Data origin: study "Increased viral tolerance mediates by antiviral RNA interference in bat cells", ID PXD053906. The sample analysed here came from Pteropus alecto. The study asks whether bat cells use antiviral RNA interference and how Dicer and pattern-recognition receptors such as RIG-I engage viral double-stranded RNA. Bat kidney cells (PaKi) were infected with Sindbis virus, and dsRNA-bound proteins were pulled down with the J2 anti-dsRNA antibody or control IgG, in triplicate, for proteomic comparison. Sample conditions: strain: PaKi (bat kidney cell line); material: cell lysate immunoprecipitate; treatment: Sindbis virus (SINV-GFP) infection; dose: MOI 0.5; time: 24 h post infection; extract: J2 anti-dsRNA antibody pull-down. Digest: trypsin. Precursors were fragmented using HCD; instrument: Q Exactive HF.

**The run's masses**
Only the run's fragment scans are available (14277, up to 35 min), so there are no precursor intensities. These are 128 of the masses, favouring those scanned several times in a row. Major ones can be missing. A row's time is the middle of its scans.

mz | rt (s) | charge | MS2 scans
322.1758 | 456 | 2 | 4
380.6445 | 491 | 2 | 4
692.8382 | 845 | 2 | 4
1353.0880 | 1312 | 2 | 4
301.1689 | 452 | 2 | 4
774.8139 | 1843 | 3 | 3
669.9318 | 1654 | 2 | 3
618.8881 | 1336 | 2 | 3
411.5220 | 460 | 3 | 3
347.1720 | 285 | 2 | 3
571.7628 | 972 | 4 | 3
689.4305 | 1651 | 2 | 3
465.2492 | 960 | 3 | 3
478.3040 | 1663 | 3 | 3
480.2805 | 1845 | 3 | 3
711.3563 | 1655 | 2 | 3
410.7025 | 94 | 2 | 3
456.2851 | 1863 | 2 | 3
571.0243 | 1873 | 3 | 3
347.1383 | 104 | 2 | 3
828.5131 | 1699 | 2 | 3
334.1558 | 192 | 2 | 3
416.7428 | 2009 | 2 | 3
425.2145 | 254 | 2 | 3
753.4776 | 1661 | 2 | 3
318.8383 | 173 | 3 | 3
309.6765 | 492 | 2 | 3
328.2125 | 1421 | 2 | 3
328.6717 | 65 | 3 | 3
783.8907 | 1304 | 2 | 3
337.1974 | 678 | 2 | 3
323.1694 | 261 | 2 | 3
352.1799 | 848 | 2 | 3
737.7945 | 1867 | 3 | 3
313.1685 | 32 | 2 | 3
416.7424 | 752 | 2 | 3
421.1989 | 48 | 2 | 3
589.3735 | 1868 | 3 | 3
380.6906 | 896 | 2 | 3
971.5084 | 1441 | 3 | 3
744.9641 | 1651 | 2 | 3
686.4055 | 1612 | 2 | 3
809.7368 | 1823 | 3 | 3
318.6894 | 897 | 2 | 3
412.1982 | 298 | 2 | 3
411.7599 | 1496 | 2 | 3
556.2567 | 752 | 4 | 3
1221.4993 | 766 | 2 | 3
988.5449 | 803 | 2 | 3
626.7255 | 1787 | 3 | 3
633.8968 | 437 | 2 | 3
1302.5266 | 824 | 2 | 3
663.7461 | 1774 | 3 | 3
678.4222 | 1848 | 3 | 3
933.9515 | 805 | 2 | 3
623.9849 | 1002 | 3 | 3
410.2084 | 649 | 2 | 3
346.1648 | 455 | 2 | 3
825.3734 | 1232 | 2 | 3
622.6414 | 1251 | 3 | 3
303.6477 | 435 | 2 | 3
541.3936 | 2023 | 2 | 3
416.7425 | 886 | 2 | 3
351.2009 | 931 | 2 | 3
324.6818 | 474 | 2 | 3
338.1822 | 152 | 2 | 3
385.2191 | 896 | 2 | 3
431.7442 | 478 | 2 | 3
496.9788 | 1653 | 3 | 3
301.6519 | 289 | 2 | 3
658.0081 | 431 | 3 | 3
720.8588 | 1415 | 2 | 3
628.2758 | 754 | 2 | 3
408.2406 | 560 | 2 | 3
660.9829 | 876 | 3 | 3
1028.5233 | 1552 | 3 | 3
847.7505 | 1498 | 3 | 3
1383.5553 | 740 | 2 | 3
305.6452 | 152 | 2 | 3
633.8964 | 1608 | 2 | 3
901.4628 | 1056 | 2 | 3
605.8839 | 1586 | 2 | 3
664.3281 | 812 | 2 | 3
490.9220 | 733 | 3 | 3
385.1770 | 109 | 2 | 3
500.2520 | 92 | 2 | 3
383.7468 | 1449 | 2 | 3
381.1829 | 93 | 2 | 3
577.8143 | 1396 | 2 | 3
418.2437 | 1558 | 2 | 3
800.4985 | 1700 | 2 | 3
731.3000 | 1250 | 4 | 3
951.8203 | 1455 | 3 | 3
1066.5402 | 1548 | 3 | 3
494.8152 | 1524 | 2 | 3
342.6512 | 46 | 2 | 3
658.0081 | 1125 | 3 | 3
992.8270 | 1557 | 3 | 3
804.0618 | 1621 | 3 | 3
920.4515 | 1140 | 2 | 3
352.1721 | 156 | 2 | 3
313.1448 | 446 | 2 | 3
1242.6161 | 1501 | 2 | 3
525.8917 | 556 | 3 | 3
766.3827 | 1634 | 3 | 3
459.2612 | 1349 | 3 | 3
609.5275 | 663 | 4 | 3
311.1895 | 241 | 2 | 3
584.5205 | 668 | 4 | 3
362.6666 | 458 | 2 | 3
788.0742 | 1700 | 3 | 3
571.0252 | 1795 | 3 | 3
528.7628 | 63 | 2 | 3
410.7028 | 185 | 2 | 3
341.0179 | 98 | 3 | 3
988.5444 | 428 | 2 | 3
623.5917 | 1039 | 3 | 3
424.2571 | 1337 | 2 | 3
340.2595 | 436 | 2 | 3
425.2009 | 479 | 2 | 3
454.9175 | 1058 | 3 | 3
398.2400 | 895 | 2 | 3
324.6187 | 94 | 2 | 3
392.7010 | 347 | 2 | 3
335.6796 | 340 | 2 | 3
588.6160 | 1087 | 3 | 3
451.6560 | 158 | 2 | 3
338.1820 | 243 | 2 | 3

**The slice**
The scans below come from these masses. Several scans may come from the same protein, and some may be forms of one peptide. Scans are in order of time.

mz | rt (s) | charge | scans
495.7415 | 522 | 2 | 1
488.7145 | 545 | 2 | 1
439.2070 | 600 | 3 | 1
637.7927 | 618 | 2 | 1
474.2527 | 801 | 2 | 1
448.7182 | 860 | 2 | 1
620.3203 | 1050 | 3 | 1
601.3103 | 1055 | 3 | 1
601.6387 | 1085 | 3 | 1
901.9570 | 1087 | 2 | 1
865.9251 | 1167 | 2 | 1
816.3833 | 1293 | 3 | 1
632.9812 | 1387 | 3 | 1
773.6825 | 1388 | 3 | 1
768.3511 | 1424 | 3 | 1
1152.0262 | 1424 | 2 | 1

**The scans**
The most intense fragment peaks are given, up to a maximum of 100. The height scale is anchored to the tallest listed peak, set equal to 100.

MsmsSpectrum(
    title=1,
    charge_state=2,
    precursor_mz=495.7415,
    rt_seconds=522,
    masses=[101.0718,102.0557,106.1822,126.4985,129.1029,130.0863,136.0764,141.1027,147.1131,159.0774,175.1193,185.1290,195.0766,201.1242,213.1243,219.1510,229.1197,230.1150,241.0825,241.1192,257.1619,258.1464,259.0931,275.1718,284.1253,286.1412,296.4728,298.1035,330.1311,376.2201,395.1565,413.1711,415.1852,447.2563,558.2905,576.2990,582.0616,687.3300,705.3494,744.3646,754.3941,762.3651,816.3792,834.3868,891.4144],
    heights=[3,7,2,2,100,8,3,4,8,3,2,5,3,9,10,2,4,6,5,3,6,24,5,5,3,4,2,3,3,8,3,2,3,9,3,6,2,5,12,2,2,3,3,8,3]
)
What each peak is: 101.0718 -> imm(Q), 102.0557 -> imm(E), 129.1029 -> a1+, 130.0863 -> y1-NH3+, 147.1131 -> y1+, 230.1150 -> internal TQ, 241.0825 -> internal EE-H2O, 257.1619 -> y2-H2O+, 258.1464 -> a2+, 259.0931 -> internal EE, 275.1718 -> y2+, 286.1412 -> b2+, 330.1311 -> internal EEA, 376.2201 -> y3+, 415.1852 -> b3+, 447.2563 -> y4+, 558.2905 -> y5-H2O+, 576.2990 -> y5+, 687.3300 -> y6-H2O+, 705.3494 -> y6+, 816.3792 -> y7-H2O+, 834.3868 -> y7+
Candidate sequences:
1. [+57.0215]-VEEEATQK, probability 0.75
2. other, probability 0.25
Source protein: Myosin-9 (PAL_GLEAN10015410, L5KG11), if the peptide is right

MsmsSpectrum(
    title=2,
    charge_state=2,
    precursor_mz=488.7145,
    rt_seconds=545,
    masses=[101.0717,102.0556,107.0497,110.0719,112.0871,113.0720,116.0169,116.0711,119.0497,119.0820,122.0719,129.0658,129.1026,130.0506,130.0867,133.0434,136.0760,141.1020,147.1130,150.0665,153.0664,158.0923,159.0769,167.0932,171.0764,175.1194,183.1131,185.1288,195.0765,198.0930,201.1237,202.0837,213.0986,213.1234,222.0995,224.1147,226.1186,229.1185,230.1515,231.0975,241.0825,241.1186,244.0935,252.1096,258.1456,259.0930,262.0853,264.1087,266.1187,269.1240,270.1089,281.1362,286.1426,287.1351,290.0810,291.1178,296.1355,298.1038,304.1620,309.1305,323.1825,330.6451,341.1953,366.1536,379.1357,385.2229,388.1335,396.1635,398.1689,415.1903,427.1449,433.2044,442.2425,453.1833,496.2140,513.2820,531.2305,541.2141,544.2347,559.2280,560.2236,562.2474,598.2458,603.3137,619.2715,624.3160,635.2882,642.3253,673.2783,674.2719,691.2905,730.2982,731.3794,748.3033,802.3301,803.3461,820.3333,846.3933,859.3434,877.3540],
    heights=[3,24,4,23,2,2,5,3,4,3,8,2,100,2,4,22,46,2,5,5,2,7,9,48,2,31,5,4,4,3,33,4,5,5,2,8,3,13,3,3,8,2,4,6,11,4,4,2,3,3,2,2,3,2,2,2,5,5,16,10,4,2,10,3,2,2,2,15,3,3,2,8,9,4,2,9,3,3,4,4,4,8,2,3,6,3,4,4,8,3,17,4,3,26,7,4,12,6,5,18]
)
What each peak is: 102.0556 -> imm(E), 112.0871 -> imm(R-NH3), 158.0923 -> y1-NH3+, 175.1194 -> y1+, 201.1237 -> a2+, 229.1185 -> b2+, 287.1351 -> y2-NH3+, 304.1620 -> y2+, 415.1903 -> y3-H2O+, 433.2044 -> y3+, 619.2715 -> y4+, 730.2982 -> y5-H2O+, 859.3434 -> y6-H2O+, 877.3540 -> y6+
Candidate sequences:
1. VEEE[+57.0215]EER, probability 0.35
2. VEE[+57.0215]EEER, probability 0.35
3. other, probability 0.30
The doubt is over which residue is modified.
Source protein: Myosin-9 (PAL_GLEAN10015410, L5KG11), if the peptide is right

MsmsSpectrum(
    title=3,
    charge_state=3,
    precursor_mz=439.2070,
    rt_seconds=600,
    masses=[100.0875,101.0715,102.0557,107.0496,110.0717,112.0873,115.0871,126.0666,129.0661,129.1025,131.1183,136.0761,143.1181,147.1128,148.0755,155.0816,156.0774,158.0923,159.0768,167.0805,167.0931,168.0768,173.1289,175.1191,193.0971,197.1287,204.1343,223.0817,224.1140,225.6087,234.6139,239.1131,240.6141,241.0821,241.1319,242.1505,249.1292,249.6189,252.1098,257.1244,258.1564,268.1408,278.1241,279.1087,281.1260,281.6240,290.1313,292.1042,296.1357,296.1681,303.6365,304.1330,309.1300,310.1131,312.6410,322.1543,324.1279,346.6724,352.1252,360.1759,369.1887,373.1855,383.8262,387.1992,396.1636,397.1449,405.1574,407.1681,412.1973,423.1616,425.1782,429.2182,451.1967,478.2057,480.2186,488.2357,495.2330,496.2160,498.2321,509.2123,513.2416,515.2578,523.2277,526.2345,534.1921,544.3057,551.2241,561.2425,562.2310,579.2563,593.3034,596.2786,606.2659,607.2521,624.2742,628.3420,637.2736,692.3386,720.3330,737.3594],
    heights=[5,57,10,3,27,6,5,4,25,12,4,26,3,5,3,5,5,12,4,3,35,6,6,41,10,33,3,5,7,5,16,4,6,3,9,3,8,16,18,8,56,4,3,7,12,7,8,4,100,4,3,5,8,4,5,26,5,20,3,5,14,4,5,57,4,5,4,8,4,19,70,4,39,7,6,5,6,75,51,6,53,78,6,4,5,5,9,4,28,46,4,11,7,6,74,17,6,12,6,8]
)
What each peak is: 101.0715 -> imm(Q), 102.0557 -> imm(E), 110.0717 -> imm(H), 112.0873 -> imm(R-NH3), 158.0923 -> y1-NH3+, 175.1191 -> y1+, 242.1505 -> internal QI, 258.1564 -> y2-CH4SO+, 268.1408 -> a2+, 278.1241 -> b2-H2O+, 281.1260 -> y4-H2O++, 290.1313 -> y4++, 296.1357 -> b2+, 303.6365 -> b5-H2O++, 312.6410 -> b5++, 322.1543 -> y2+, 324.1279 -> internal H[+57.0215]E, 346.6724 -> y5++, 360.1759 -> b6-H2O++, 387.1992 -> y3-CH4SO+, 407.1681 -> b3-H2O+, 425.1782 -> b3+, 451.1967 -> y3+, 478.2057 -> b4-H2O+, 496.2160 -> b4+, 515.2578 -> y4-CH4SO+, 523.2277 -> internal H[+57.0215]EAQ, 561.2425 -> y4-H2O+, 562.2310 -> y4-NH3+, 579.2563 -> y4+, 596.2786 -> a5+, 606.2659 -> b5-H2O+, 607.2521 -> b5-NH3+, 624.2742 -> b5+, 628.3420 -> y5-CH4SO+, 692.3386 -> y5+, 720.3330 -> b6-NH3+, 737.3594 -> b6+
Candidate sequences:
1. TH[+57.0215]EAQIQEM[+15.9949]R, probability 0.50
2. [+57.0215]-THEAQIQEM[+15.9949]R, probability 0.40
3. other, probability 0.10
The doubt is over which residue is modified.
Source protein: Myosin-9 (PAL_GLEAN10015410, L5KG11)

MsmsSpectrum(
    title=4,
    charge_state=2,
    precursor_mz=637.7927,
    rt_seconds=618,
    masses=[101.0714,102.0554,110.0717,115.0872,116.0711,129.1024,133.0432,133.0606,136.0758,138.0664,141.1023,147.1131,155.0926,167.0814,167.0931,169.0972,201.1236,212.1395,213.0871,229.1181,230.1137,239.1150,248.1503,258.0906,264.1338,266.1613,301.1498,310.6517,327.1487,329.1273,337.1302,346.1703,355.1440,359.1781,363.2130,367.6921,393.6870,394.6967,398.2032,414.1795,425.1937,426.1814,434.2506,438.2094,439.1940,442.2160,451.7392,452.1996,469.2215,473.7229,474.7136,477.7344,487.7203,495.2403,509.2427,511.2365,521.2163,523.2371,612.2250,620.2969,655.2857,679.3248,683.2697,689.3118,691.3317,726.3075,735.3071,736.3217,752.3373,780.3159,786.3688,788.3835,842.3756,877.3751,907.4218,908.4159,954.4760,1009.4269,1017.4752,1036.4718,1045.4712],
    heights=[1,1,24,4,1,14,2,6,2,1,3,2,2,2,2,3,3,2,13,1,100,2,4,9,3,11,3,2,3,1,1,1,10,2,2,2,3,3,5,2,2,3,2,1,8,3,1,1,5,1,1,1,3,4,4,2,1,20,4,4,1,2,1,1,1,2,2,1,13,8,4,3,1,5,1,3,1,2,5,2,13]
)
What each peak is: -
Candidate sequences: unassigned

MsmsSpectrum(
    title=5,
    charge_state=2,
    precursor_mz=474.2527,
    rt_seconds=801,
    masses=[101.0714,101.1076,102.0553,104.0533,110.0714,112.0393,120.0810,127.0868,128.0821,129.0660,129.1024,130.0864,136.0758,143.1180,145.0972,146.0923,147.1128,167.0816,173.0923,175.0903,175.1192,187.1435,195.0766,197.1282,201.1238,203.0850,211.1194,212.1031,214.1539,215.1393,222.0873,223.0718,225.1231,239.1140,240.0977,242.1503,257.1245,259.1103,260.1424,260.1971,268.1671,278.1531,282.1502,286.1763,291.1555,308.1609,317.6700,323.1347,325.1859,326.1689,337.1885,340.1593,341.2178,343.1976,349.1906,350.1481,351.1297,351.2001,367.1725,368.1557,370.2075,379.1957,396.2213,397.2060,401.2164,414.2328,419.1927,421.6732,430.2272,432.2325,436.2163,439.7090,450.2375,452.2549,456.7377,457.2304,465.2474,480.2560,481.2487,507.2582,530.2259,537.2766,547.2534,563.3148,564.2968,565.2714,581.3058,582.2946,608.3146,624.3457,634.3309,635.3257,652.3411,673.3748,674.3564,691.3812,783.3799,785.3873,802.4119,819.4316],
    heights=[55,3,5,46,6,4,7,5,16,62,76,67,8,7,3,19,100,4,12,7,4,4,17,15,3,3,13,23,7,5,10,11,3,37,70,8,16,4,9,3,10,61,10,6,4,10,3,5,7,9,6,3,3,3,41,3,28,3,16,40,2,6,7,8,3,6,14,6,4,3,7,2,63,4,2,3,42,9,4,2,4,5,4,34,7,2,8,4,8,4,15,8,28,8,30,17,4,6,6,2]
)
What each peak is: 101.0714 -> a1+, 101.1076 -> imm(K), 104.0533 -> imm(M), 129.1024 -> y1-H2O+, 130.0864 -> y1-NH3+, 145.0972 -> internal TA-CO, 147.1128 -> y1+, 173.0923 -> internal TA, 175.0903 -> internal AM-CO, 187.1435 -> internal LT-CO, 197.1282 -> internal LT-H2O, 203.0850 -> internal AM, 214.1539 -> internal QL-CO, 215.1393 -> internal LT, 239.1140 -> b2-H2O+, 240.0977 -> b2-NH3+, 242.1503 -> internal QL, 257.1245 -> b2+, 260.1424 -> y2-H2O+, 268.1671 -> internal LTA-H2O, 278.1531 -> y2+, 286.1763 -> internal LTA, 325.1859 -> internal QLT-H2O, 337.1885 -> y6-H2O++, 343.1976 -> internal QLT, 349.1906 -> y3+, 367.1725 -> b3-H2O+, 368.1557 -> b3-NH3+, 370.2075 -> internal QQL, 401.2164 -> y7-H2O++, 414.2328 -> internal QLTA, 450.2375 -> y4+, 465.2474 -> precursor-H2O++, 480.2560 -> b4-H2O+, 581.3058 -> b5-H2O+, 652.3411 -> b6-H2O+, 673.3748 -> y6-H2O+, 674.3564 -> y6-NH3+, 691.3812 -> y6+, 783.3799 -> b7-H2O+, 802.4119 -> y7-NH3+, 819.4316 -> y7+
Candidate sequences:
1. QQQLTAMK, probability 0.99
Source protein: Myosin-9 (PAL_GLEAN10015410, L5KG11)

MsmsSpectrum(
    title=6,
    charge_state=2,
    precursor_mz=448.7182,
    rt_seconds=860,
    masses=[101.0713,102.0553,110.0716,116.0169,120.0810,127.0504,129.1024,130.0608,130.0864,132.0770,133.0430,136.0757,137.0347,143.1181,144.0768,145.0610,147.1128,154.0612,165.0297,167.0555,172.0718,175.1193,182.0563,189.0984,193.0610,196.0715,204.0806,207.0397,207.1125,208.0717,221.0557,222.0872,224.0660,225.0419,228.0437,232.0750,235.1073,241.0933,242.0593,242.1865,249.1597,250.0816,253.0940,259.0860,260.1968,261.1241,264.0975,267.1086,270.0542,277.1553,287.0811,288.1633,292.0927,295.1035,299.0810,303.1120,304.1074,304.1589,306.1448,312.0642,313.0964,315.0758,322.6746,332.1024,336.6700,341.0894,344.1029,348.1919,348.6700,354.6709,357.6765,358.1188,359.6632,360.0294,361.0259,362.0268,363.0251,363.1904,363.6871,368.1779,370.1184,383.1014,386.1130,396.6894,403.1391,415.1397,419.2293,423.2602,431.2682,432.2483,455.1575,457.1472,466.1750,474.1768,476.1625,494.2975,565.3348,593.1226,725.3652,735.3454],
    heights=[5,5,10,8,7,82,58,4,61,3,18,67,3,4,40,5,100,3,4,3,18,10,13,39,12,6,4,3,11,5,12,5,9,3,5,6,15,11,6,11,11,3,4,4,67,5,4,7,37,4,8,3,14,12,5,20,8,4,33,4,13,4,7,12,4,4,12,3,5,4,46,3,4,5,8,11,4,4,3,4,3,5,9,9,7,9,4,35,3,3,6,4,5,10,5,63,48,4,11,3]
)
What each peak is: 129.1024 -> y1-H2O+, 130.0864 -> y1-NH3+, 133.0430 -> imm(C(cam)), 136.0757 -> imm(Y), 144.0768 -> a1+, 147.1128 -> y1+, 172.0718 -> b1+, 204.0806 -> internal C[+57.0215]A-CO, 207.1125 -> internal AY-CO, 232.0750 -> internal C[+57.0215]A, 235.1073 -> internal AY, 242.1865 -> y2-H2O+, 249.1597 -> internal YL-CO, 260.1968 -> y2+, 277.1553 -> internal YL, 303.1120 -> internal C[+57.0215]AA, 304.1074 -> a2+, 306.1448 -> internal AAY, 315.0758 -> b2-NH3+, 332.1024 -> b2+, 348.1919 -> internal AYL, 354.6709 -> y6-NH3++, 363.1904 -> y6++, 386.1130 -> b3-NH3+, 403.1391 -> b3+, 419.2293 -> internal AAYL, 423.2602 -> y3+, 457.1472 -> b4-NH3+, 466.1750 -> internal C[+57.0215]AAY, 474.1768 -> b4+, 494.2975 -> y4+, 565.3348 -> y5+, 725.3652 -> y6+
Candidate sequences:
1. [+57.0215]-NC[+57.0215]AAYLK, probability 0.85
2. other, probability 0.15
Source protein: Myosin-9 (PAL_GLEAN10015410, L5KG11)

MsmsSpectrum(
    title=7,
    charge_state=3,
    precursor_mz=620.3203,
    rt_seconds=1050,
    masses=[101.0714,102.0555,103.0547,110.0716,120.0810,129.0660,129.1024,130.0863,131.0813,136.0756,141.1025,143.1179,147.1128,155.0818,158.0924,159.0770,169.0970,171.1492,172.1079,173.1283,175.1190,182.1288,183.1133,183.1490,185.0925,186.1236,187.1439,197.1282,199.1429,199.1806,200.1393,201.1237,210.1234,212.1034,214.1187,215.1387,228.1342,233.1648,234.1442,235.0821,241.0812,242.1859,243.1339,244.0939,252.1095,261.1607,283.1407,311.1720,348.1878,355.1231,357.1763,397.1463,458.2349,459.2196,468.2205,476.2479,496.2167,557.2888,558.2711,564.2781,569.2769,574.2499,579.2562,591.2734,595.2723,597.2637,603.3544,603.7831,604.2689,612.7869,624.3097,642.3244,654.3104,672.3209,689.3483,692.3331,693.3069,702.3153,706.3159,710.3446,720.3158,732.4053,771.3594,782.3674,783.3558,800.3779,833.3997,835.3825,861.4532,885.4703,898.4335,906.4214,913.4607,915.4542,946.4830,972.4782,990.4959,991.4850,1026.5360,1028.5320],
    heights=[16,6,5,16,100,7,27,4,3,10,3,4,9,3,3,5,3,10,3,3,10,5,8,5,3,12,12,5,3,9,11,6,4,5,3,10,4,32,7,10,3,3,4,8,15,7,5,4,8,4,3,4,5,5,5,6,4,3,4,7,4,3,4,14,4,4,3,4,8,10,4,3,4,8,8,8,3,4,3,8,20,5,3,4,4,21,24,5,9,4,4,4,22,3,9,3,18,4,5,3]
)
What each peak is: 101.0714 -> imm(Q), 102.0555 -> imm(E), 129.1024 -> y1-H2O+, 130.0863 -> y1-NH3+, 141.1025 -> b2-H2O++, 147.1128 -> y1+, 186.1236 -> b1+, 234.1442 -> y2+, 348.1878 -> y3+, 357.1763 -> internal DQI, 458.2349 -> y4-H2O+, 459.2196 -> y4-NH3+, 476.2479 -> y4+, 557.2888 -> b4+, 574.2499 -> y5-NH3+, 591.2734 -> y5+, 654.3104 -> b5-H2O+, 672.3209 -> b5+, 720.3158 -> y6+, 782.3674 -> b6-H2O+, 783.3558 -> b6-NH3+, 800.3779 -> b6+, 833.3997 -> y7+, 885.4703 -> a7+, 913.4607 -> b7+, 946.4830 -> y8+
Candidate sequences:
1. [+57.0215]-KLEEDQIILEDQNSK, probability 0.40
2. KLE[+57.0215]EDQIILEDQNSK, probability 0.15
3. KLEE[+57.0215]DQIILEDQNSK, probability 0.15
4. K[+57.0215]LEEDQIILEDQNSK, probability 0.10
5. other, probability 0.20
The doubt is over which residue is modified.
Source protein: Myosin-9 (PAL_GLEAN10015410, L5KG11), if the peptide is right

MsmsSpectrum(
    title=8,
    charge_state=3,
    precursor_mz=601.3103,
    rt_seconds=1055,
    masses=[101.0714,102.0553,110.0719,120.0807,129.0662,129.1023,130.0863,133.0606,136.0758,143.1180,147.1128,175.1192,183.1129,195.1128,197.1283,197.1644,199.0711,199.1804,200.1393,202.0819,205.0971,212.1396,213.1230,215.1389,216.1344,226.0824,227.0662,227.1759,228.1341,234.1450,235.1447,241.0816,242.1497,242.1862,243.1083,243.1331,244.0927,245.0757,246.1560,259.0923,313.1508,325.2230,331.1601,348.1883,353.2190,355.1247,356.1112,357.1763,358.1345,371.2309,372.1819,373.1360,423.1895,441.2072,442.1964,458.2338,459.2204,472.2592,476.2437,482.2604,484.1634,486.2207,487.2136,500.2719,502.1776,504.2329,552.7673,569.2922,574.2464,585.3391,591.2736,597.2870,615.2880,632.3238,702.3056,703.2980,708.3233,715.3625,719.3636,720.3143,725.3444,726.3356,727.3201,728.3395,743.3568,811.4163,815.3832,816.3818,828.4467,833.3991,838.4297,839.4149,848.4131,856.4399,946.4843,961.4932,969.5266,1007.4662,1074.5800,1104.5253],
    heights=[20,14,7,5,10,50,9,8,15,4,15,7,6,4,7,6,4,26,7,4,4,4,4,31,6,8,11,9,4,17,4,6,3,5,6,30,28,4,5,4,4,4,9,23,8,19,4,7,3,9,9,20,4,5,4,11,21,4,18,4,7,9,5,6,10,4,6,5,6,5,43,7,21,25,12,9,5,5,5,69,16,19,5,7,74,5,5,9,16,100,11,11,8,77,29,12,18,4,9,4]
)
What each peak is: 101.0714 -> imm(Q), 102.0553 -> imm(E), 129.1023 -> y1-H2O+, 130.0863 -> y1-NH3+, 147.1128 -> y1+, 199.1804 -> internal II-CO, 202.0819 -> internal NS, 215.1389 -> internal LE-CO, 216.1344 -> y2-H2O+, 227.0662 -> internal ED-H2O, 227.1759 -> internal II, 234.1450 -> y2+, 241.0816 -> internal EE-H2O, 242.1497 -> internal QI, 242.1862 -> b2+, 243.1083 -> internal QN, 243.1331 -> internal LE, 244.0927 -> internal DQ, 245.0757 -> internal ED, 259.0923 -> internal EE, 331.1601 -> y3-NH3+, 348.1883 -> y3+, 353.2190 -> b3-H2O+, 355.1247 -> internal EDQ-H2O, 357.1763 -> internal DQI, 358.1345 -> internal DQN, 371.2309 -> b3+, 372.1819 -> b6++, 373.1360 -> internal EDQ, 458.2338 -> y4-H2O+, 459.2204 -> y4-NH3+, 476.2437 -> y4+, 482.2604 -> b4-H2O+, 486.2207 -> internal EDQI, 500.2719 -> b4+, 502.1776 -> internal EEDQ, 574.2464 -> y5-NH3+, 591.2736 -> y5+, 597.2870 -> b5-H2O+, 702.3056 -> y6-H2O+, 715.3625 -> a6+, 719.3636 -> b12-NH3++, 720.3143 -> y6+, 725.3444 -> b6-H2O+, 726.3356 -> b6-NH3+, 743.3568 -> b6+, 815.3832 -> y7-H2O+, 828.4467 -> a7+, 833.3991 -> y7+, 838.4297 -> b7-H2O+, 839.4149 -> b7-NH3+, 856.4399 -> b7+, 946.4843 -> y8+, 969.5266 -> b8+
Candidate sequences:
1. KLEEDQIILEDQNSK, probability 0.99
Source protein: Myosin-9 (PAL_GLEAN10015410, L5KG11)

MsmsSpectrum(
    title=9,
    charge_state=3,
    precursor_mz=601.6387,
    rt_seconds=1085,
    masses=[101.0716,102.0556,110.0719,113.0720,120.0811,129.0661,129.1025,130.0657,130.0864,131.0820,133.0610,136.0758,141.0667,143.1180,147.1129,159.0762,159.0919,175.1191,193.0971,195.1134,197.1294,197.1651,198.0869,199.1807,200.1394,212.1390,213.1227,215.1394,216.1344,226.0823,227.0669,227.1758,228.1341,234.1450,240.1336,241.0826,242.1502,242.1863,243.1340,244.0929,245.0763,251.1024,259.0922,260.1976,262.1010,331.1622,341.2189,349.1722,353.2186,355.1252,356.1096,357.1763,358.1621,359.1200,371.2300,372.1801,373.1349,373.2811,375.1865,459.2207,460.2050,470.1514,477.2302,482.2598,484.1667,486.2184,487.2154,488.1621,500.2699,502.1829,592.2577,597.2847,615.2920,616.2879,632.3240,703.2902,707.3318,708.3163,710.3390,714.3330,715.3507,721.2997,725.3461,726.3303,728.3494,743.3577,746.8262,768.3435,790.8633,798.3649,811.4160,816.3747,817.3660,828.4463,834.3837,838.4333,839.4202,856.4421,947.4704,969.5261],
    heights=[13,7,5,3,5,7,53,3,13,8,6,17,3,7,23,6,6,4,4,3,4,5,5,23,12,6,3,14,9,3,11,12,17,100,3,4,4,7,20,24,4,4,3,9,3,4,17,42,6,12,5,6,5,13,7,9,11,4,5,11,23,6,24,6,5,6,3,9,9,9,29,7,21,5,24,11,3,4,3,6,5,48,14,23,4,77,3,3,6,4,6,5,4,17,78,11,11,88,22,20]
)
Compared with scan 8, this peptide measures about 0.99 Da heavier. Shared peaks include scan 8's b3+, b4+, b6+, b6++, b7+, b8+, y1+ and y2+. Shifted by that mass: that scan's y3+ to 349.1722, y4+ to 477.2302, y5+ to 592.2577, y6+ to 721.2997, y7+ to 834.3837.
What each peak is: 101.0716 -> imm(Q), 102.0556 -> imm(E), 129.1025 -> y1-H2O+, 130.0864 -> y1-NH3+, 147.1129 -> y1+, 199.1807 -> internal II-CO, 215.1394 -> internal LE-CO, 216.1344 -> y2-H2O+, 227.0669 -> internal ED-H2O, 227.1758 -> internal II, 234.1450 -> y2+, 241.0826 -> internal EE-H2O, 242.1502 -> internal QI, 242.1863 -> b2+, 243.1340 -> internal LE, 244.0929 -> internal DQ, 245.0763 -> internal ED, 259.0922 -> internal EE, 331.1622 -> y3-H2O+, 349.1722 -> y3+, 353.2186 -> b3-H2O+, 355.1252 -> internal EDQ-H2O, 357.1763 -> internal DQI, 358.1621 -> internal LED, 359.1200 -> internal DQN[+0.9840], 371.2300 -> b3+, 372.1801 -> b6++, 373.1349 -> internal EDQ, 459.2207 -> y4-H2O+, 460.2050 -> y4-NH3+, 477.2302 -> y4+, 482.2598 -> b4-H2O+, 486.2184 -> internal EDQI, 488.1621 -> internal EDQN[+0.9840], 500.2699 -> b4+, 592.2577 -> y5+, 597.2847 -> b5-H2O+, 703.2902 -> y6-H2O+, 721.2997 -> y6+, 725.3461 -> b6-H2O+, 726.3303 -> b6-NH3+, 743.3577 -> b6+, 816.3747 -> y7-H2O+, 817.3660 -> y7-NH3+, 828.4463 -> a7+, 834.3837 -> y7+, 838.4333 -> b7-H2O+, 839.4202 -> b7-NH3+, 856.4421 -> b7+, 947.4704 -> y8+, 969.5261 -> b8+
Candidate sequences:
1. KLEEDQIILEDQN[+0.9840]SK, probability 0.99
Source protein: Myosin-9 (PAL_GLEAN10015410, L5KG11)

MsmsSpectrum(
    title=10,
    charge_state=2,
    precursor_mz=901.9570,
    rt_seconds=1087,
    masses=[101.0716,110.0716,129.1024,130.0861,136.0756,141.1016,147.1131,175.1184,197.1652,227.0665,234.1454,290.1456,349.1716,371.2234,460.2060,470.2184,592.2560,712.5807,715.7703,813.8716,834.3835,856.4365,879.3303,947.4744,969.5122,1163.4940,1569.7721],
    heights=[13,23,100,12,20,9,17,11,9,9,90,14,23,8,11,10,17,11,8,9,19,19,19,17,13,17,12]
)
The same neutral mass as scan 9, in a different charge state and at about the same time. Shared peaks include that scan's b7+, b8+, y1+, y2+, y3+, y5+, y7+ and y8+.
What each peak is: 101.0716 -> imm(Q), 129.1024 -> y1-H2O+, 130.0861 -> y1-NH3+, 147.1131 -> y1+, 234.1454 -> y2+, 349.1716 -> y3+, 371.2234 -> b3+, 460.2060 -> y4-NH3+, 592.2560 -> y5+, 834.3835 -> y7+, 856.4365 -> b7+, 947.4744 -> y8+, 969.5122 -> b8+, 1569.7721 -> b13+
Candidate sequences:
1. KLEEDQIILEDQN[+0.9840]SK, probability 0.99
Source protein: Myosin-9 (PAL_GLEAN10015410, L5KG11)

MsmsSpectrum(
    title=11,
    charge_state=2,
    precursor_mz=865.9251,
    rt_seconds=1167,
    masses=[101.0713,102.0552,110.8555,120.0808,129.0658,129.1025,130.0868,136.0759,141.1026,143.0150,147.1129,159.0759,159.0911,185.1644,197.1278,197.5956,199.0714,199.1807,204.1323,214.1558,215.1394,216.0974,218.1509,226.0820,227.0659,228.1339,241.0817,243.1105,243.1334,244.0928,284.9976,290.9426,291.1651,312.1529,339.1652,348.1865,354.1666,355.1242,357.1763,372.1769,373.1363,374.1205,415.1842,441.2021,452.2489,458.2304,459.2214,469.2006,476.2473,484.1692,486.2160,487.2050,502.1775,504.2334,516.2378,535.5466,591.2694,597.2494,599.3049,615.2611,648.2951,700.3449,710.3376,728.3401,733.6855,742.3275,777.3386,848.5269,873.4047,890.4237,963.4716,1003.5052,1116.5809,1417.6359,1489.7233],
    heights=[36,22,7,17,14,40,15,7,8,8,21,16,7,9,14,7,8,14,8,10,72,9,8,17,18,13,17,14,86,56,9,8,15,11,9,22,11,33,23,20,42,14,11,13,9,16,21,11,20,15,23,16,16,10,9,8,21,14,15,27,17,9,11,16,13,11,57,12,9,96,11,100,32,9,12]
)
What each peak is: 101.0713 -> imm(Q), 102.0552 -> imm(E), 129.1025 -> y1-H2O+, 130.0868 -> y1-NH3+, 147.1129 -> y1+, 215.1394 -> a2+, 216.0974 -> internal DQ-CO, 243.1105 -> internal QN, 243.1334 -> b2+, 244.0928 -> internal DQ, 348.1865 -> y3+, 354.1666 -> b3-H2O+, 355.1242 -> internal EDQ-H2O, 357.1763 -> internal DQI, 372.1769 -> b3+, 373.1363 -> internal EDQ, 374.1205 -> internal EED, 415.1842 -> internal LE[+57.0215]D, 458.2304 -> y4-H2O+, 459.2214 -> y4-NH3+, 469.2006 -> b4-H2O+, 476.2473 -> y4+, 486.2160 -> internal EDQI, 487.2050 -> b4+, 502.1775 -> internal EEDQ, 591.2694 -> y5+, 597.2494 -> b5-H2O+, 615.2611 -> b5+, 710.3376 -> b6-H2O+, 728.3401 -> b6+, 777.3386 -> y6+, 873.4047 -> y7-NH3+, 890.4237 -> y7+, 1003.5052 -> y8+, 1116.5809 -> y9+
Candidate sequences:
1. LEEDQIILE[+57.0215]DQNSK, probability 0.40
2. LEEDQIILED[+57.0215]QNSK, probability 0.35
3. other, probability 0.25
The doubt is over which residue is modified.
Source protein: Myosin-9 (PAL_GLEAN10015410, L5KG11), if the peptide is right

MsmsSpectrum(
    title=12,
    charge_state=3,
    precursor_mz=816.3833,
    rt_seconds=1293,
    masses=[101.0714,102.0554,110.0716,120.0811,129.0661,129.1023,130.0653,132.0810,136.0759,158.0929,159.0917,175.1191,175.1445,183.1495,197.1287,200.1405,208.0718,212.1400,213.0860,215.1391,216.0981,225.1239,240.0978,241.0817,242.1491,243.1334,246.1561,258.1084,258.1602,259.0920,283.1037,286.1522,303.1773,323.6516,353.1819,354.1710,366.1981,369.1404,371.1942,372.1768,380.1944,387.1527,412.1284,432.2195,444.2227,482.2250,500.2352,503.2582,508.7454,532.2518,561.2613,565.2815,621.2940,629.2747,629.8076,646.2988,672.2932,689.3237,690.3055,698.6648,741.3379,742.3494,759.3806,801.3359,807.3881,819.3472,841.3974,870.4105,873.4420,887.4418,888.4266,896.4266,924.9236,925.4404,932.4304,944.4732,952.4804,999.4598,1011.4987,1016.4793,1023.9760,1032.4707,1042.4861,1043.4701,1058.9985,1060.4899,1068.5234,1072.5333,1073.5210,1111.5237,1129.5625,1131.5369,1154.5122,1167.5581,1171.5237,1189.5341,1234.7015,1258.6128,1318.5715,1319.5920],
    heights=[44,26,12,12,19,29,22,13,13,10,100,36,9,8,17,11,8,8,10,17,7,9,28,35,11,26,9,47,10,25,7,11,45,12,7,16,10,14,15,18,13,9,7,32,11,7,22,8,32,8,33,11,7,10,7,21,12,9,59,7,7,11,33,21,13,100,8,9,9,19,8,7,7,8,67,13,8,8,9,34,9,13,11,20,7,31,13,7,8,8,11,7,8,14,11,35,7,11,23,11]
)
What each peak is: 101.0714 -> imm(Q), 102.0554 -> imm(E), 129.0661 -> internal GA, 158.0929 -> y1-NH3+, 175.1191 -> y1+, 212.1400 -> b2-CH4SO+, 215.1391 -> internal EL-CO, 225.1239 -> internal EL-H2O, 240.0978 -> internal QE-H2O, 241.0817 -> internal EE-H2O, 242.1491 -> internal IQ, 243.1334 -> internal EL, 246.1561 -> y2+, 258.1084 -> internal QE, 259.0920 -> internal EE, 286.1522 -> y3-NH3+, 303.1773 -> y3+, 323.6516 -> b5++, 353.1819 -> internal IQE-H2O, 369.1404 -> internal EEQ-H2O, 371.1942 -> internal IQE, 372.1768 -> internal ELE, 380.1944 -> b6++, 387.1527 -> internal EEQ, 432.2195 -> y4+, 444.2227 -> b7++, 500.2352 -> b8-NH3++, 508.7454 -> b8++, 532.2518 -> b4+, 561.2613 -> y5+, 565.2815 -> b9++, 621.2940 -> b10-NH3++, 629.2747 -> b5-NH3+, 629.8076 -> b10++, 646.2988 -> b5+, 672.2932 -> y6-H2O+, 690.3055 -> y6+, 742.3494 -> b6-NH3+, 759.3806 -> b6+, 801.3359 -> y7-H2O+, 819.3472 -> y7+, 870.4105 -> b7-NH3+, 887.4418 -> b7+, 932.4304 -> y8+, 952.4804 -> b8-CH4SO+, 999.4598 -> b8-NH3+, 1016.4793 -> b8+, 1042.4861 -> y9-H2O+, 1043.4701 -> y9-NH3+, 1060.4899 -> y9+, 1129.5625 -> b9+, 1171.5237 -> y10-H2O+, 1189.5341 -> y10+, 1258.6128 -> b10+, 1318.5715 -> y11+
Candidate sequences:
1. KM[+15.9949]QQNIQELEEQLEEEEGAR, probability 0.99
Source protein: Myosin-9 (PAL_GLEAN10015410, L5KG11)

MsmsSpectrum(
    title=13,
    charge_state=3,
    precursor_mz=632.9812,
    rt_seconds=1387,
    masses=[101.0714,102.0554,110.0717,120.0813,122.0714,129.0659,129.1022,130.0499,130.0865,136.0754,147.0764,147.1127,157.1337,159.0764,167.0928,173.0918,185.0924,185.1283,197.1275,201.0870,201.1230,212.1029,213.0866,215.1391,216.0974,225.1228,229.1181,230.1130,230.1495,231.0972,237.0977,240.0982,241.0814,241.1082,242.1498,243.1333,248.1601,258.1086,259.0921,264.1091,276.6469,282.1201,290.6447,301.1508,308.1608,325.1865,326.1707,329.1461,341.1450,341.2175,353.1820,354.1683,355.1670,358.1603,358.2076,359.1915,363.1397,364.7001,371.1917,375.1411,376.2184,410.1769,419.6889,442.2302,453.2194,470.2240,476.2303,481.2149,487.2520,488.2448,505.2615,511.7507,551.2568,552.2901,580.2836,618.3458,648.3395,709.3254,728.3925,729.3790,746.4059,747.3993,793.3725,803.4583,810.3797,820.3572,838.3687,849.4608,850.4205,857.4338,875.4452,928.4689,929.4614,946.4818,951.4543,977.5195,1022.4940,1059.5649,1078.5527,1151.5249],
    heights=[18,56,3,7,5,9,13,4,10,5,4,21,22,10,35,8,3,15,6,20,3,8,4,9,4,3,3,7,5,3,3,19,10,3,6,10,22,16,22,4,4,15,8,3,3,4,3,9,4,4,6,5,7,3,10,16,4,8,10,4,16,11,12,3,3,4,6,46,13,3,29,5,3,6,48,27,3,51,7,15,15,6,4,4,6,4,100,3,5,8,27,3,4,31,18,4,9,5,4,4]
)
What each peak is: 101.0714 -> imm(Q), 102.0554 -> imm(E), 110.0717 -> imm(H), 129.1022 -> y1-H2O+, 130.0865 -> y1-NH3+, 147.1127 -> y1+, 157.1337 -> internal LA-CO, 167.0928 -> a1+, 173.0918 -> internal AE-CO, 185.1283 -> internal LA, 201.0870 -> internal AE, 201.1230 -> internal VE-CO, 212.1029 -> internal QT-H2O, 215.1391 -> internal EL-CO, 216.0974 -> internal SQ, 225.1228 -> internal EL-H2O, 229.1181 -> internal VE, 230.1130 -> internal QT, 230.1495 -> y2-H2O+, 231.0972 -> internal EE-CO, 240.0982 -> internal EQ-H2O, 241.0814 -> internal EE-H2O, 241.1082 -> b4++, 242.1498 -> internal QL, 243.1333 -> internal EL, 248.1601 -> y2+, 258.1086 -> internal EQ, 259.0921 -> internal EE, 264.1091 -> b2-H2O+, 282.1201 -> b2+, 290.6447 -> b5++, 329.1461 -> internal AEQ, 353.1820 -> internal EQL-H2O, 355.1670 -> b6++, 358.1603 -> internal VEE, 358.2076 -> y3-H2O+, 359.1915 -> y3-NH3+, 364.7001 -> y6-H2O++, 371.1917 -> internal EQL, 376.2184 -> y3+, 410.1769 -> b3+, 419.6889 -> b7++, 442.2302 -> internal LAEQ, 453.2194 -> a4+, 476.2303 -> b8++, 481.2149 -> b4+, 487.2520 -> y4-H2O+, 505.2615 -> y4+, 511.7507 -> b9++, 552.2901 -> a5+, 580.2836 -> b5+, 618.3458 -> y5+, 709.3254 -> b6+, 728.3925 -> y6-H2O+, 729.3790 -> y6-NH3+, 746.4059 -> y6+, 820.3572 -> b7-H2O+, 838.3687 -> b7+, 857.4338 -> y7-H2O+, 875.4452 -> y7+, 928.4689 -> y8-H2O+, 929.4614 -> y8-NH3+, 946.4818 -> y8+, 951.4543 -> b8+, 1022.4940 -> b9+, 1059.5649 -> y9+, 1151.5249 -> b10+
Candidate sequences:
1. H[+57.0215]SQAVEELAEQLEQTK, probability 0.55
2. [+57.0215]-HSQAVEELAEQLEQTK, probability 0.15
3. other, probability 0.30
The doubt is over which residue is modified.
Source protein: Myosin-9 (PAL_GLEAN10015410, L5KG11), if the peptide is right

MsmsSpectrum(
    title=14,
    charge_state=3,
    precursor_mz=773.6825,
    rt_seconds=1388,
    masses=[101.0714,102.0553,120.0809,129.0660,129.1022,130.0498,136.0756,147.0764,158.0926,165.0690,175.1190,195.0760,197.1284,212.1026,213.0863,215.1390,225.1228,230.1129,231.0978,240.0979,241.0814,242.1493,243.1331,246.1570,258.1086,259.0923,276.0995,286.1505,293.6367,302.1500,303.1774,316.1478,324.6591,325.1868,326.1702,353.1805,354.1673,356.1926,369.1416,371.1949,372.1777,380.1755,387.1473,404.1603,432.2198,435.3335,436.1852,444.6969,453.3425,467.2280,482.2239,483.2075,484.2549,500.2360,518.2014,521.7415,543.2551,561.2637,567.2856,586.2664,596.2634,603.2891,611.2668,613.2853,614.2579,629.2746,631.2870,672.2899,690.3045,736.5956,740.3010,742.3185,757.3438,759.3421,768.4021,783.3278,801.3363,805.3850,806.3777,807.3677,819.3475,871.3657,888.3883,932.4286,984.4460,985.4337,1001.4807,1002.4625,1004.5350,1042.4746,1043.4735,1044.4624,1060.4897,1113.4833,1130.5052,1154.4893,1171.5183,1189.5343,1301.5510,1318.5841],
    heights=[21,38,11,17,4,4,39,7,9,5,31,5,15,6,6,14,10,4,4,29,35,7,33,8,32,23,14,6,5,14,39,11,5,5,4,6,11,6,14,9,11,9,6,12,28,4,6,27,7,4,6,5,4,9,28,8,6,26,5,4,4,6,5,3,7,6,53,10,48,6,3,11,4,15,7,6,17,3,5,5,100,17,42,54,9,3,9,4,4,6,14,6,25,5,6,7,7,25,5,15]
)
Compared with scan 12, the neutral mass is about 128.10 Da lighter. The peaks in common include scan 12's y4+, y5+, y6+, y7+, y8+, y9+, y10+ and y11+. Moved by the same mass: that scan's b4+ to 404.1603 (b3+ here), b5+ to 518.2014 (b4+ here), b6+ to 631.2870 (b5+ here), b7+ to 759.3421 (b6+ here), b8+ to 888.3883 (b7+ here).
What each peak is: 101.0714 -> imm(Q), 102.0553 -> imm(E), 129.0660 -> internal GA, 158.0926 -> y1-NH3+, 175.1190 -> y1+, 212.1026 -> b2-CH4SO+, 215.1390 -> internal EL-CO, 225.1228 -> internal EL-H2O, 230.1129 -> internal QE-CO, 231.0978 -> internal EE-CO, 240.0979 -> internal QE-H2O, 241.0814 -> internal EE-H2O, 242.1493 -> internal IQ, 243.1331 -> internal EL, 246.1570 -> y2+, 258.1086 -> internal QE, 259.0923 -> internal EE, 276.0995 -> b2+, 286.1505 -> y3-NH3+, 303.1774 -> y3+, 353.1805 -> internal IQE-H2O, 354.1673 -> internal ELE-H2O, 356.1926 -> internal QNI, 371.1949 -> internal IQE, 372.1777 -> internal ELE, 404.1603 -> b3+, 432.2198 -> y4+, 484.2549 -> internal QQNI, 500.2360 -> internal QELE, 518.2014 -> b4+, 521.7415 -> y9-H2O++, 543.2551 -> y5-H2O+, 561.2637 -> y5+, 567.2856 -> b5-CH4SO+, 586.2664 -> y10-H2O++, 603.2891 -> a5+, 614.2579 -> b5-NH3+, 631.2870 -> b5+, 672.2899 -> y6-H2O+, 690.3045 -> y6+, 742.3185 -> b6-NH3+, 759.3421 -> b6+, 801.3363 -> y7-H2O+, 819.3475 -> y7+, 871.3657 -> b7-NH3+, 888.3883 -> b7+, 932.4286 -> y8+, 984.4460 -> b8-NH3+, 1001.4807 -> b8+, 1042.4746 -> y9-H2O+, 1043.4735 -> y9-NH3+, 1060.4897 -> y9+, 1113.4833 -> b9-NH3+, 1130.5052 -> b9+, 1171.5183 -> y10-H2O+, 1189.5343 -> y10+, 1301.5510 -> y11-NH3+, 1318.5841 -> y11+
Candidate sequences:
1. M[+15.9949]QQNIQELEEQLEEEEGAR, probability 0.99
Source protein: Myosin-9 (PAL_GLEAN10015410, L5KG11)

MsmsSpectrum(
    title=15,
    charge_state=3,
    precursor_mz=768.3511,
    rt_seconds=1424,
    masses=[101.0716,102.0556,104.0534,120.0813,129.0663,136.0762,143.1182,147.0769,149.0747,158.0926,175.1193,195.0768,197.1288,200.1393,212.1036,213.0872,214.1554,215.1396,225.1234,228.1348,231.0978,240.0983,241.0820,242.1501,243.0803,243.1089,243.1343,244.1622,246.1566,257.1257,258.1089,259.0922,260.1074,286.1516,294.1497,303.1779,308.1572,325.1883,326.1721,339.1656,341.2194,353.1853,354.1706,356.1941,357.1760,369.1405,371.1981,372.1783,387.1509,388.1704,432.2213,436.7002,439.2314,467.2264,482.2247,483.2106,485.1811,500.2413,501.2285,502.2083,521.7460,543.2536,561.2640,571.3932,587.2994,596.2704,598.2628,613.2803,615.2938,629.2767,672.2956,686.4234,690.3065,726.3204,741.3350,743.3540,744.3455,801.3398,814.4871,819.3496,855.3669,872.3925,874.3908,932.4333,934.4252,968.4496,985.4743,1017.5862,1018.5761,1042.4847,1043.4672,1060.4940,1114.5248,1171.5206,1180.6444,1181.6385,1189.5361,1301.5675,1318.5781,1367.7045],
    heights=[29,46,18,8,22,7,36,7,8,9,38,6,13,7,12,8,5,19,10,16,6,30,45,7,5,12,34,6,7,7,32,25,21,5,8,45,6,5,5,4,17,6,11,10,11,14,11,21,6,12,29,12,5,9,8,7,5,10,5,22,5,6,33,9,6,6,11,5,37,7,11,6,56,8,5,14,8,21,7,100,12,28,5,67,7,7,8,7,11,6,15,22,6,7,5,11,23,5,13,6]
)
Compared with scan 14, the neutral mass is about 15.99 Da lighter. Shared peaks include scan 14's y4+, y5+, y6+, y7+, y8+, y9+, y10+ and y11+. Moved by the same mass: scan 14's b2+ to 260.1074, b4+ to 502.2083, b5+ to 615.2938, b6+ to 743.3540, b7+ to 872.3925.
What each peak is: 101.0716 -> imm(Q), 102.0556 -> imm(E), 104.0534 -> imm(M), 129.0663 -> internal GA, 158.0926 -> y1-NH3+, 175.1193 -> y1+, 200.1393 -> internal NI-CO, 214.1554 -> internal IQ-CO, 215.1396 -> internal EL-CO, 225.1234 -> internal EL-H2O, 228.1348 -> internal NI, 231.0978 -> internal EE-CO, 240.0983 -> internal QE-H2O, 241.0820 -> internal EE-H2O, 242.1501 -> internal IQ, 243.0803 -> b2-NH3+, 243.1089 -> internal QN, 243.1343 -> internal EL, 246.1566 -> y2+, 257.1257 -> internal QQ, 258.1089 -> internal QE, 259.0922 -> internal EE, 260.1074 -> b2+, 286.1516 -> y3-NH3+, 303.1779 -> y3+, 356.1941 -> internal QNI, 369.1405 -> internal EEQ-H2O, 372.1783 -> internal ELE, 387.1509 -> internal EEQ, 432.2213 -> y4+, 485.1811 -> b4-NH3+, 502.2083 -> b4+, 521.7460 -> y9-H2O++, 543.2536 -> y5-H2O+, 561.2640 -> y5+, 587.2994 -> a5+, 598.2628 -> b5-NH3+, 615.2938 -> b5+, 672.2956 -> y6-H2O+, 690.3065 -> y6+, 726.3204 -> b6-NH3+, 743.3540 -> b6+, 801.3398 -> y7-H2O+, 819.3496 -> y7+, 855.3669 -> b7-NH3+, 872.3925 -> b7+, 932.4333 -> y8+, 968.4496 -> b8-NH3+, 985.4743 -> b8+, 1042.4847 -> y9-H2O+, 1043.4672 -> y9-NH3+, 1060.4940 -> y9+, 1114.5248 -> b9+, 1171.5206 -> y10-H2O+, 1189.5361 -> y10+, 1318.5781 -> y11+
Candidate sequences:
1. MQQNIQELEEQLEEEEGAR, probability 0.99
Source protein: Myosin-9 (PAL_GLEAN10015410, L5KG11)

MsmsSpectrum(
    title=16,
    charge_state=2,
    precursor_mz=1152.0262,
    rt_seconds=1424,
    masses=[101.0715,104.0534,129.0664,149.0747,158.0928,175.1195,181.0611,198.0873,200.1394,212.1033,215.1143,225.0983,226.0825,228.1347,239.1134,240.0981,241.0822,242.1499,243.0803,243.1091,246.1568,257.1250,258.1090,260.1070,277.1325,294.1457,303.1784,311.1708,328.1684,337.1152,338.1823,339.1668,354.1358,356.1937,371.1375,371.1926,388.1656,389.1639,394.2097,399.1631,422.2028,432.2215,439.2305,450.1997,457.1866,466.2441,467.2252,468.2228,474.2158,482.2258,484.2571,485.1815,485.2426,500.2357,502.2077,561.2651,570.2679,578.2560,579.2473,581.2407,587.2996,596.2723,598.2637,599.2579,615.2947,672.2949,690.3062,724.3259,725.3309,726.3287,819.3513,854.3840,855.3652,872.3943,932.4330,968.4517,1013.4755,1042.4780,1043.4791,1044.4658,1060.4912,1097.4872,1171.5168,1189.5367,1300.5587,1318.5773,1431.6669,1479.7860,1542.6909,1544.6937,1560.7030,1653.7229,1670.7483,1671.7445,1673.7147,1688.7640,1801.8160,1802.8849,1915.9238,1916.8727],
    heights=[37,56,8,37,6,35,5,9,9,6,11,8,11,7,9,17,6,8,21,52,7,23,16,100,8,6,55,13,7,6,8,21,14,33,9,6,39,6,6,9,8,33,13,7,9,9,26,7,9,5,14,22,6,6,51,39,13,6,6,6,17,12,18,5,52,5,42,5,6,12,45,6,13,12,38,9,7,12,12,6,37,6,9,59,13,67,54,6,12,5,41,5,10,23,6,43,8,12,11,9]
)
The same neutral mass as scan 15, in a different charge state and at about the same time. Shared peaks include that scan's y4+, y5+, y6+, y7+, y8+, y9+, y10+ and y11+.
What each peak is: 101.0715 -> imm(Q), 104.0534 -> imm(M), 129.0664 -> internal GA, 158.0928 -> y1-NH3+, 175.1195 -> y1+, 200.1394 -> internal NI-CO, 215.1143 -> internal QN-CO, 228.1347 -> internal NI, 240.0981 -> internal QE-H2O, 242.1499 -> internal IQ, 243.0803 -> b2-NH3+, 243.1091 -> internal QN, 246.1568 -> y2+, 257.1250 -> internal QQ, 258.1090 -> internal QE, 260.1070 -> b2+, 303.1784 -> y3+, 356.1937 -> internal QNI, 371.1375 -> b3-NH3+, 371.1926 -> internal IQE, 388.1656 -> b3+, 432.2215 -> y4+, 474.2158 -> a4+, 485.1815 -> b4-NH3+, 500.2357 -> internal QELE, 502.2077 -> b4+, 561.2651 -> y5+, 587.2996 -> a5+, 598.2637 -> b5-NH3+, 615.2947 -> b5+, 672.2949 -> y6-H2O+, 690.3062 -> y6+, 726.3287 -> b6-NH3+, 819.3513 -> y7+, 854.3840 -> b7-H2O+, 855.3652 -> b7-NH3+, 872.3943 -> b7+, 932.4330 -> y8+, 968.4517 -> b8-NH3+, 1013.4755 -> y17-H2O++, 1042.4780 -> y9-H2O+, 1043.4791 -> y9-H2O+ 13C, 1060.4912 -> y9+, 1097.4872 -> b9-NH3+, 1171.5168 -> y10-H2O+, 1189.5367 -> y10+, 1300.5587 -> y11-H2O+, 1318.5773 -> y11+, 1431.6669 -> y12+, 1542.6909 -> y13-H2O+, 1560.7030 -> y13+, 1670.7483 -> y14-H2O+, 1671.7445 -> y14-NH3+, 1688.7640 -> y14+
Candidate sequences:
1. MQQNIQELEEQLEEEEGAR, probability 0.99
Source protein: Myosin-9 (PAL_GLEAN10015410, L5KG11)

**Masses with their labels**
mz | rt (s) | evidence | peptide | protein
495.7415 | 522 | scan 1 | [+57.0215]-VEEEATQK (uncertain) | Myosin-9 (L5KG11), if the peptide is right
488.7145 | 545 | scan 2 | VEEE[+57.0215]EER (only a guess) | Myosin-9 (L5KG11), if the peptide is right
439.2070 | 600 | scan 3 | TH[+57.0215]EAQIQEM[+15.9949]R (site uncertain) | Myosin-9 (L5KG11)
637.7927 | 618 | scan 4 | unknown | -
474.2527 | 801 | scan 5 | QQQLTAMK | Myosin-9 (L5KG11)
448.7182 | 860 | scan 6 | [+57.0215]-NC[+57.0215]AAYLK | Myosin-9 (L5KG11)
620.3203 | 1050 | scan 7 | [+57.0215]-KLEEDQIILEDQNSK (only a guess) | Myosin-9 (L5KG11), if the peptide is right
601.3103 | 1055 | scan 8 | KLEEDQIILEDQNSK | Myosin-9 (L5KG11)
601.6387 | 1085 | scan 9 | KLEEDQIILEDQN[+0.9840]SK | Myosin-9 (L5KG11)
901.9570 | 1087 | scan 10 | KLEEDQIILEDQN[+0.9840]SK | Myosin-9 (L5KG11)
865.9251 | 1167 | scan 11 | LEEDQIILE[+57.0215]DQNSK (only a guess) | Myosin-9 (L5KG11), if the peptide is right
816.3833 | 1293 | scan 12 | KM[+15.9949]QQNIQELEEQLEEEEGAR | Myosin-9 (L5KG11)
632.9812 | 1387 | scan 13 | H[+57.0215]SQAVEELAEQLEQTK (uncertain) | Myosin-9 (L5KG11), if the peptide is right
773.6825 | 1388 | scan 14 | M[+15.9949]QQNIQELEEQLEEEEGAR | Myosin-9 (L5KG11)
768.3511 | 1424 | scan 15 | MQQNIQELEEQLEEEEGAR | Myosin-9 (L5KG11)
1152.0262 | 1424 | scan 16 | MQQNIQELEEQLEEEEGAR | Myosin-9 (L5KG11)

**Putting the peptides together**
- Scans 3, 5, 6, 8, 9, 10, 12, 14, 15 and 16: 6 peptides of Myosin-9 (PAL_GLEAN10015410, L5KG11). These scans cover residues 824-831, 836-842, 961-980, 996-1010 and 1203-1212 of its 1981 residues. Scans 1, 2, 7, 11 and 13 may belong here too.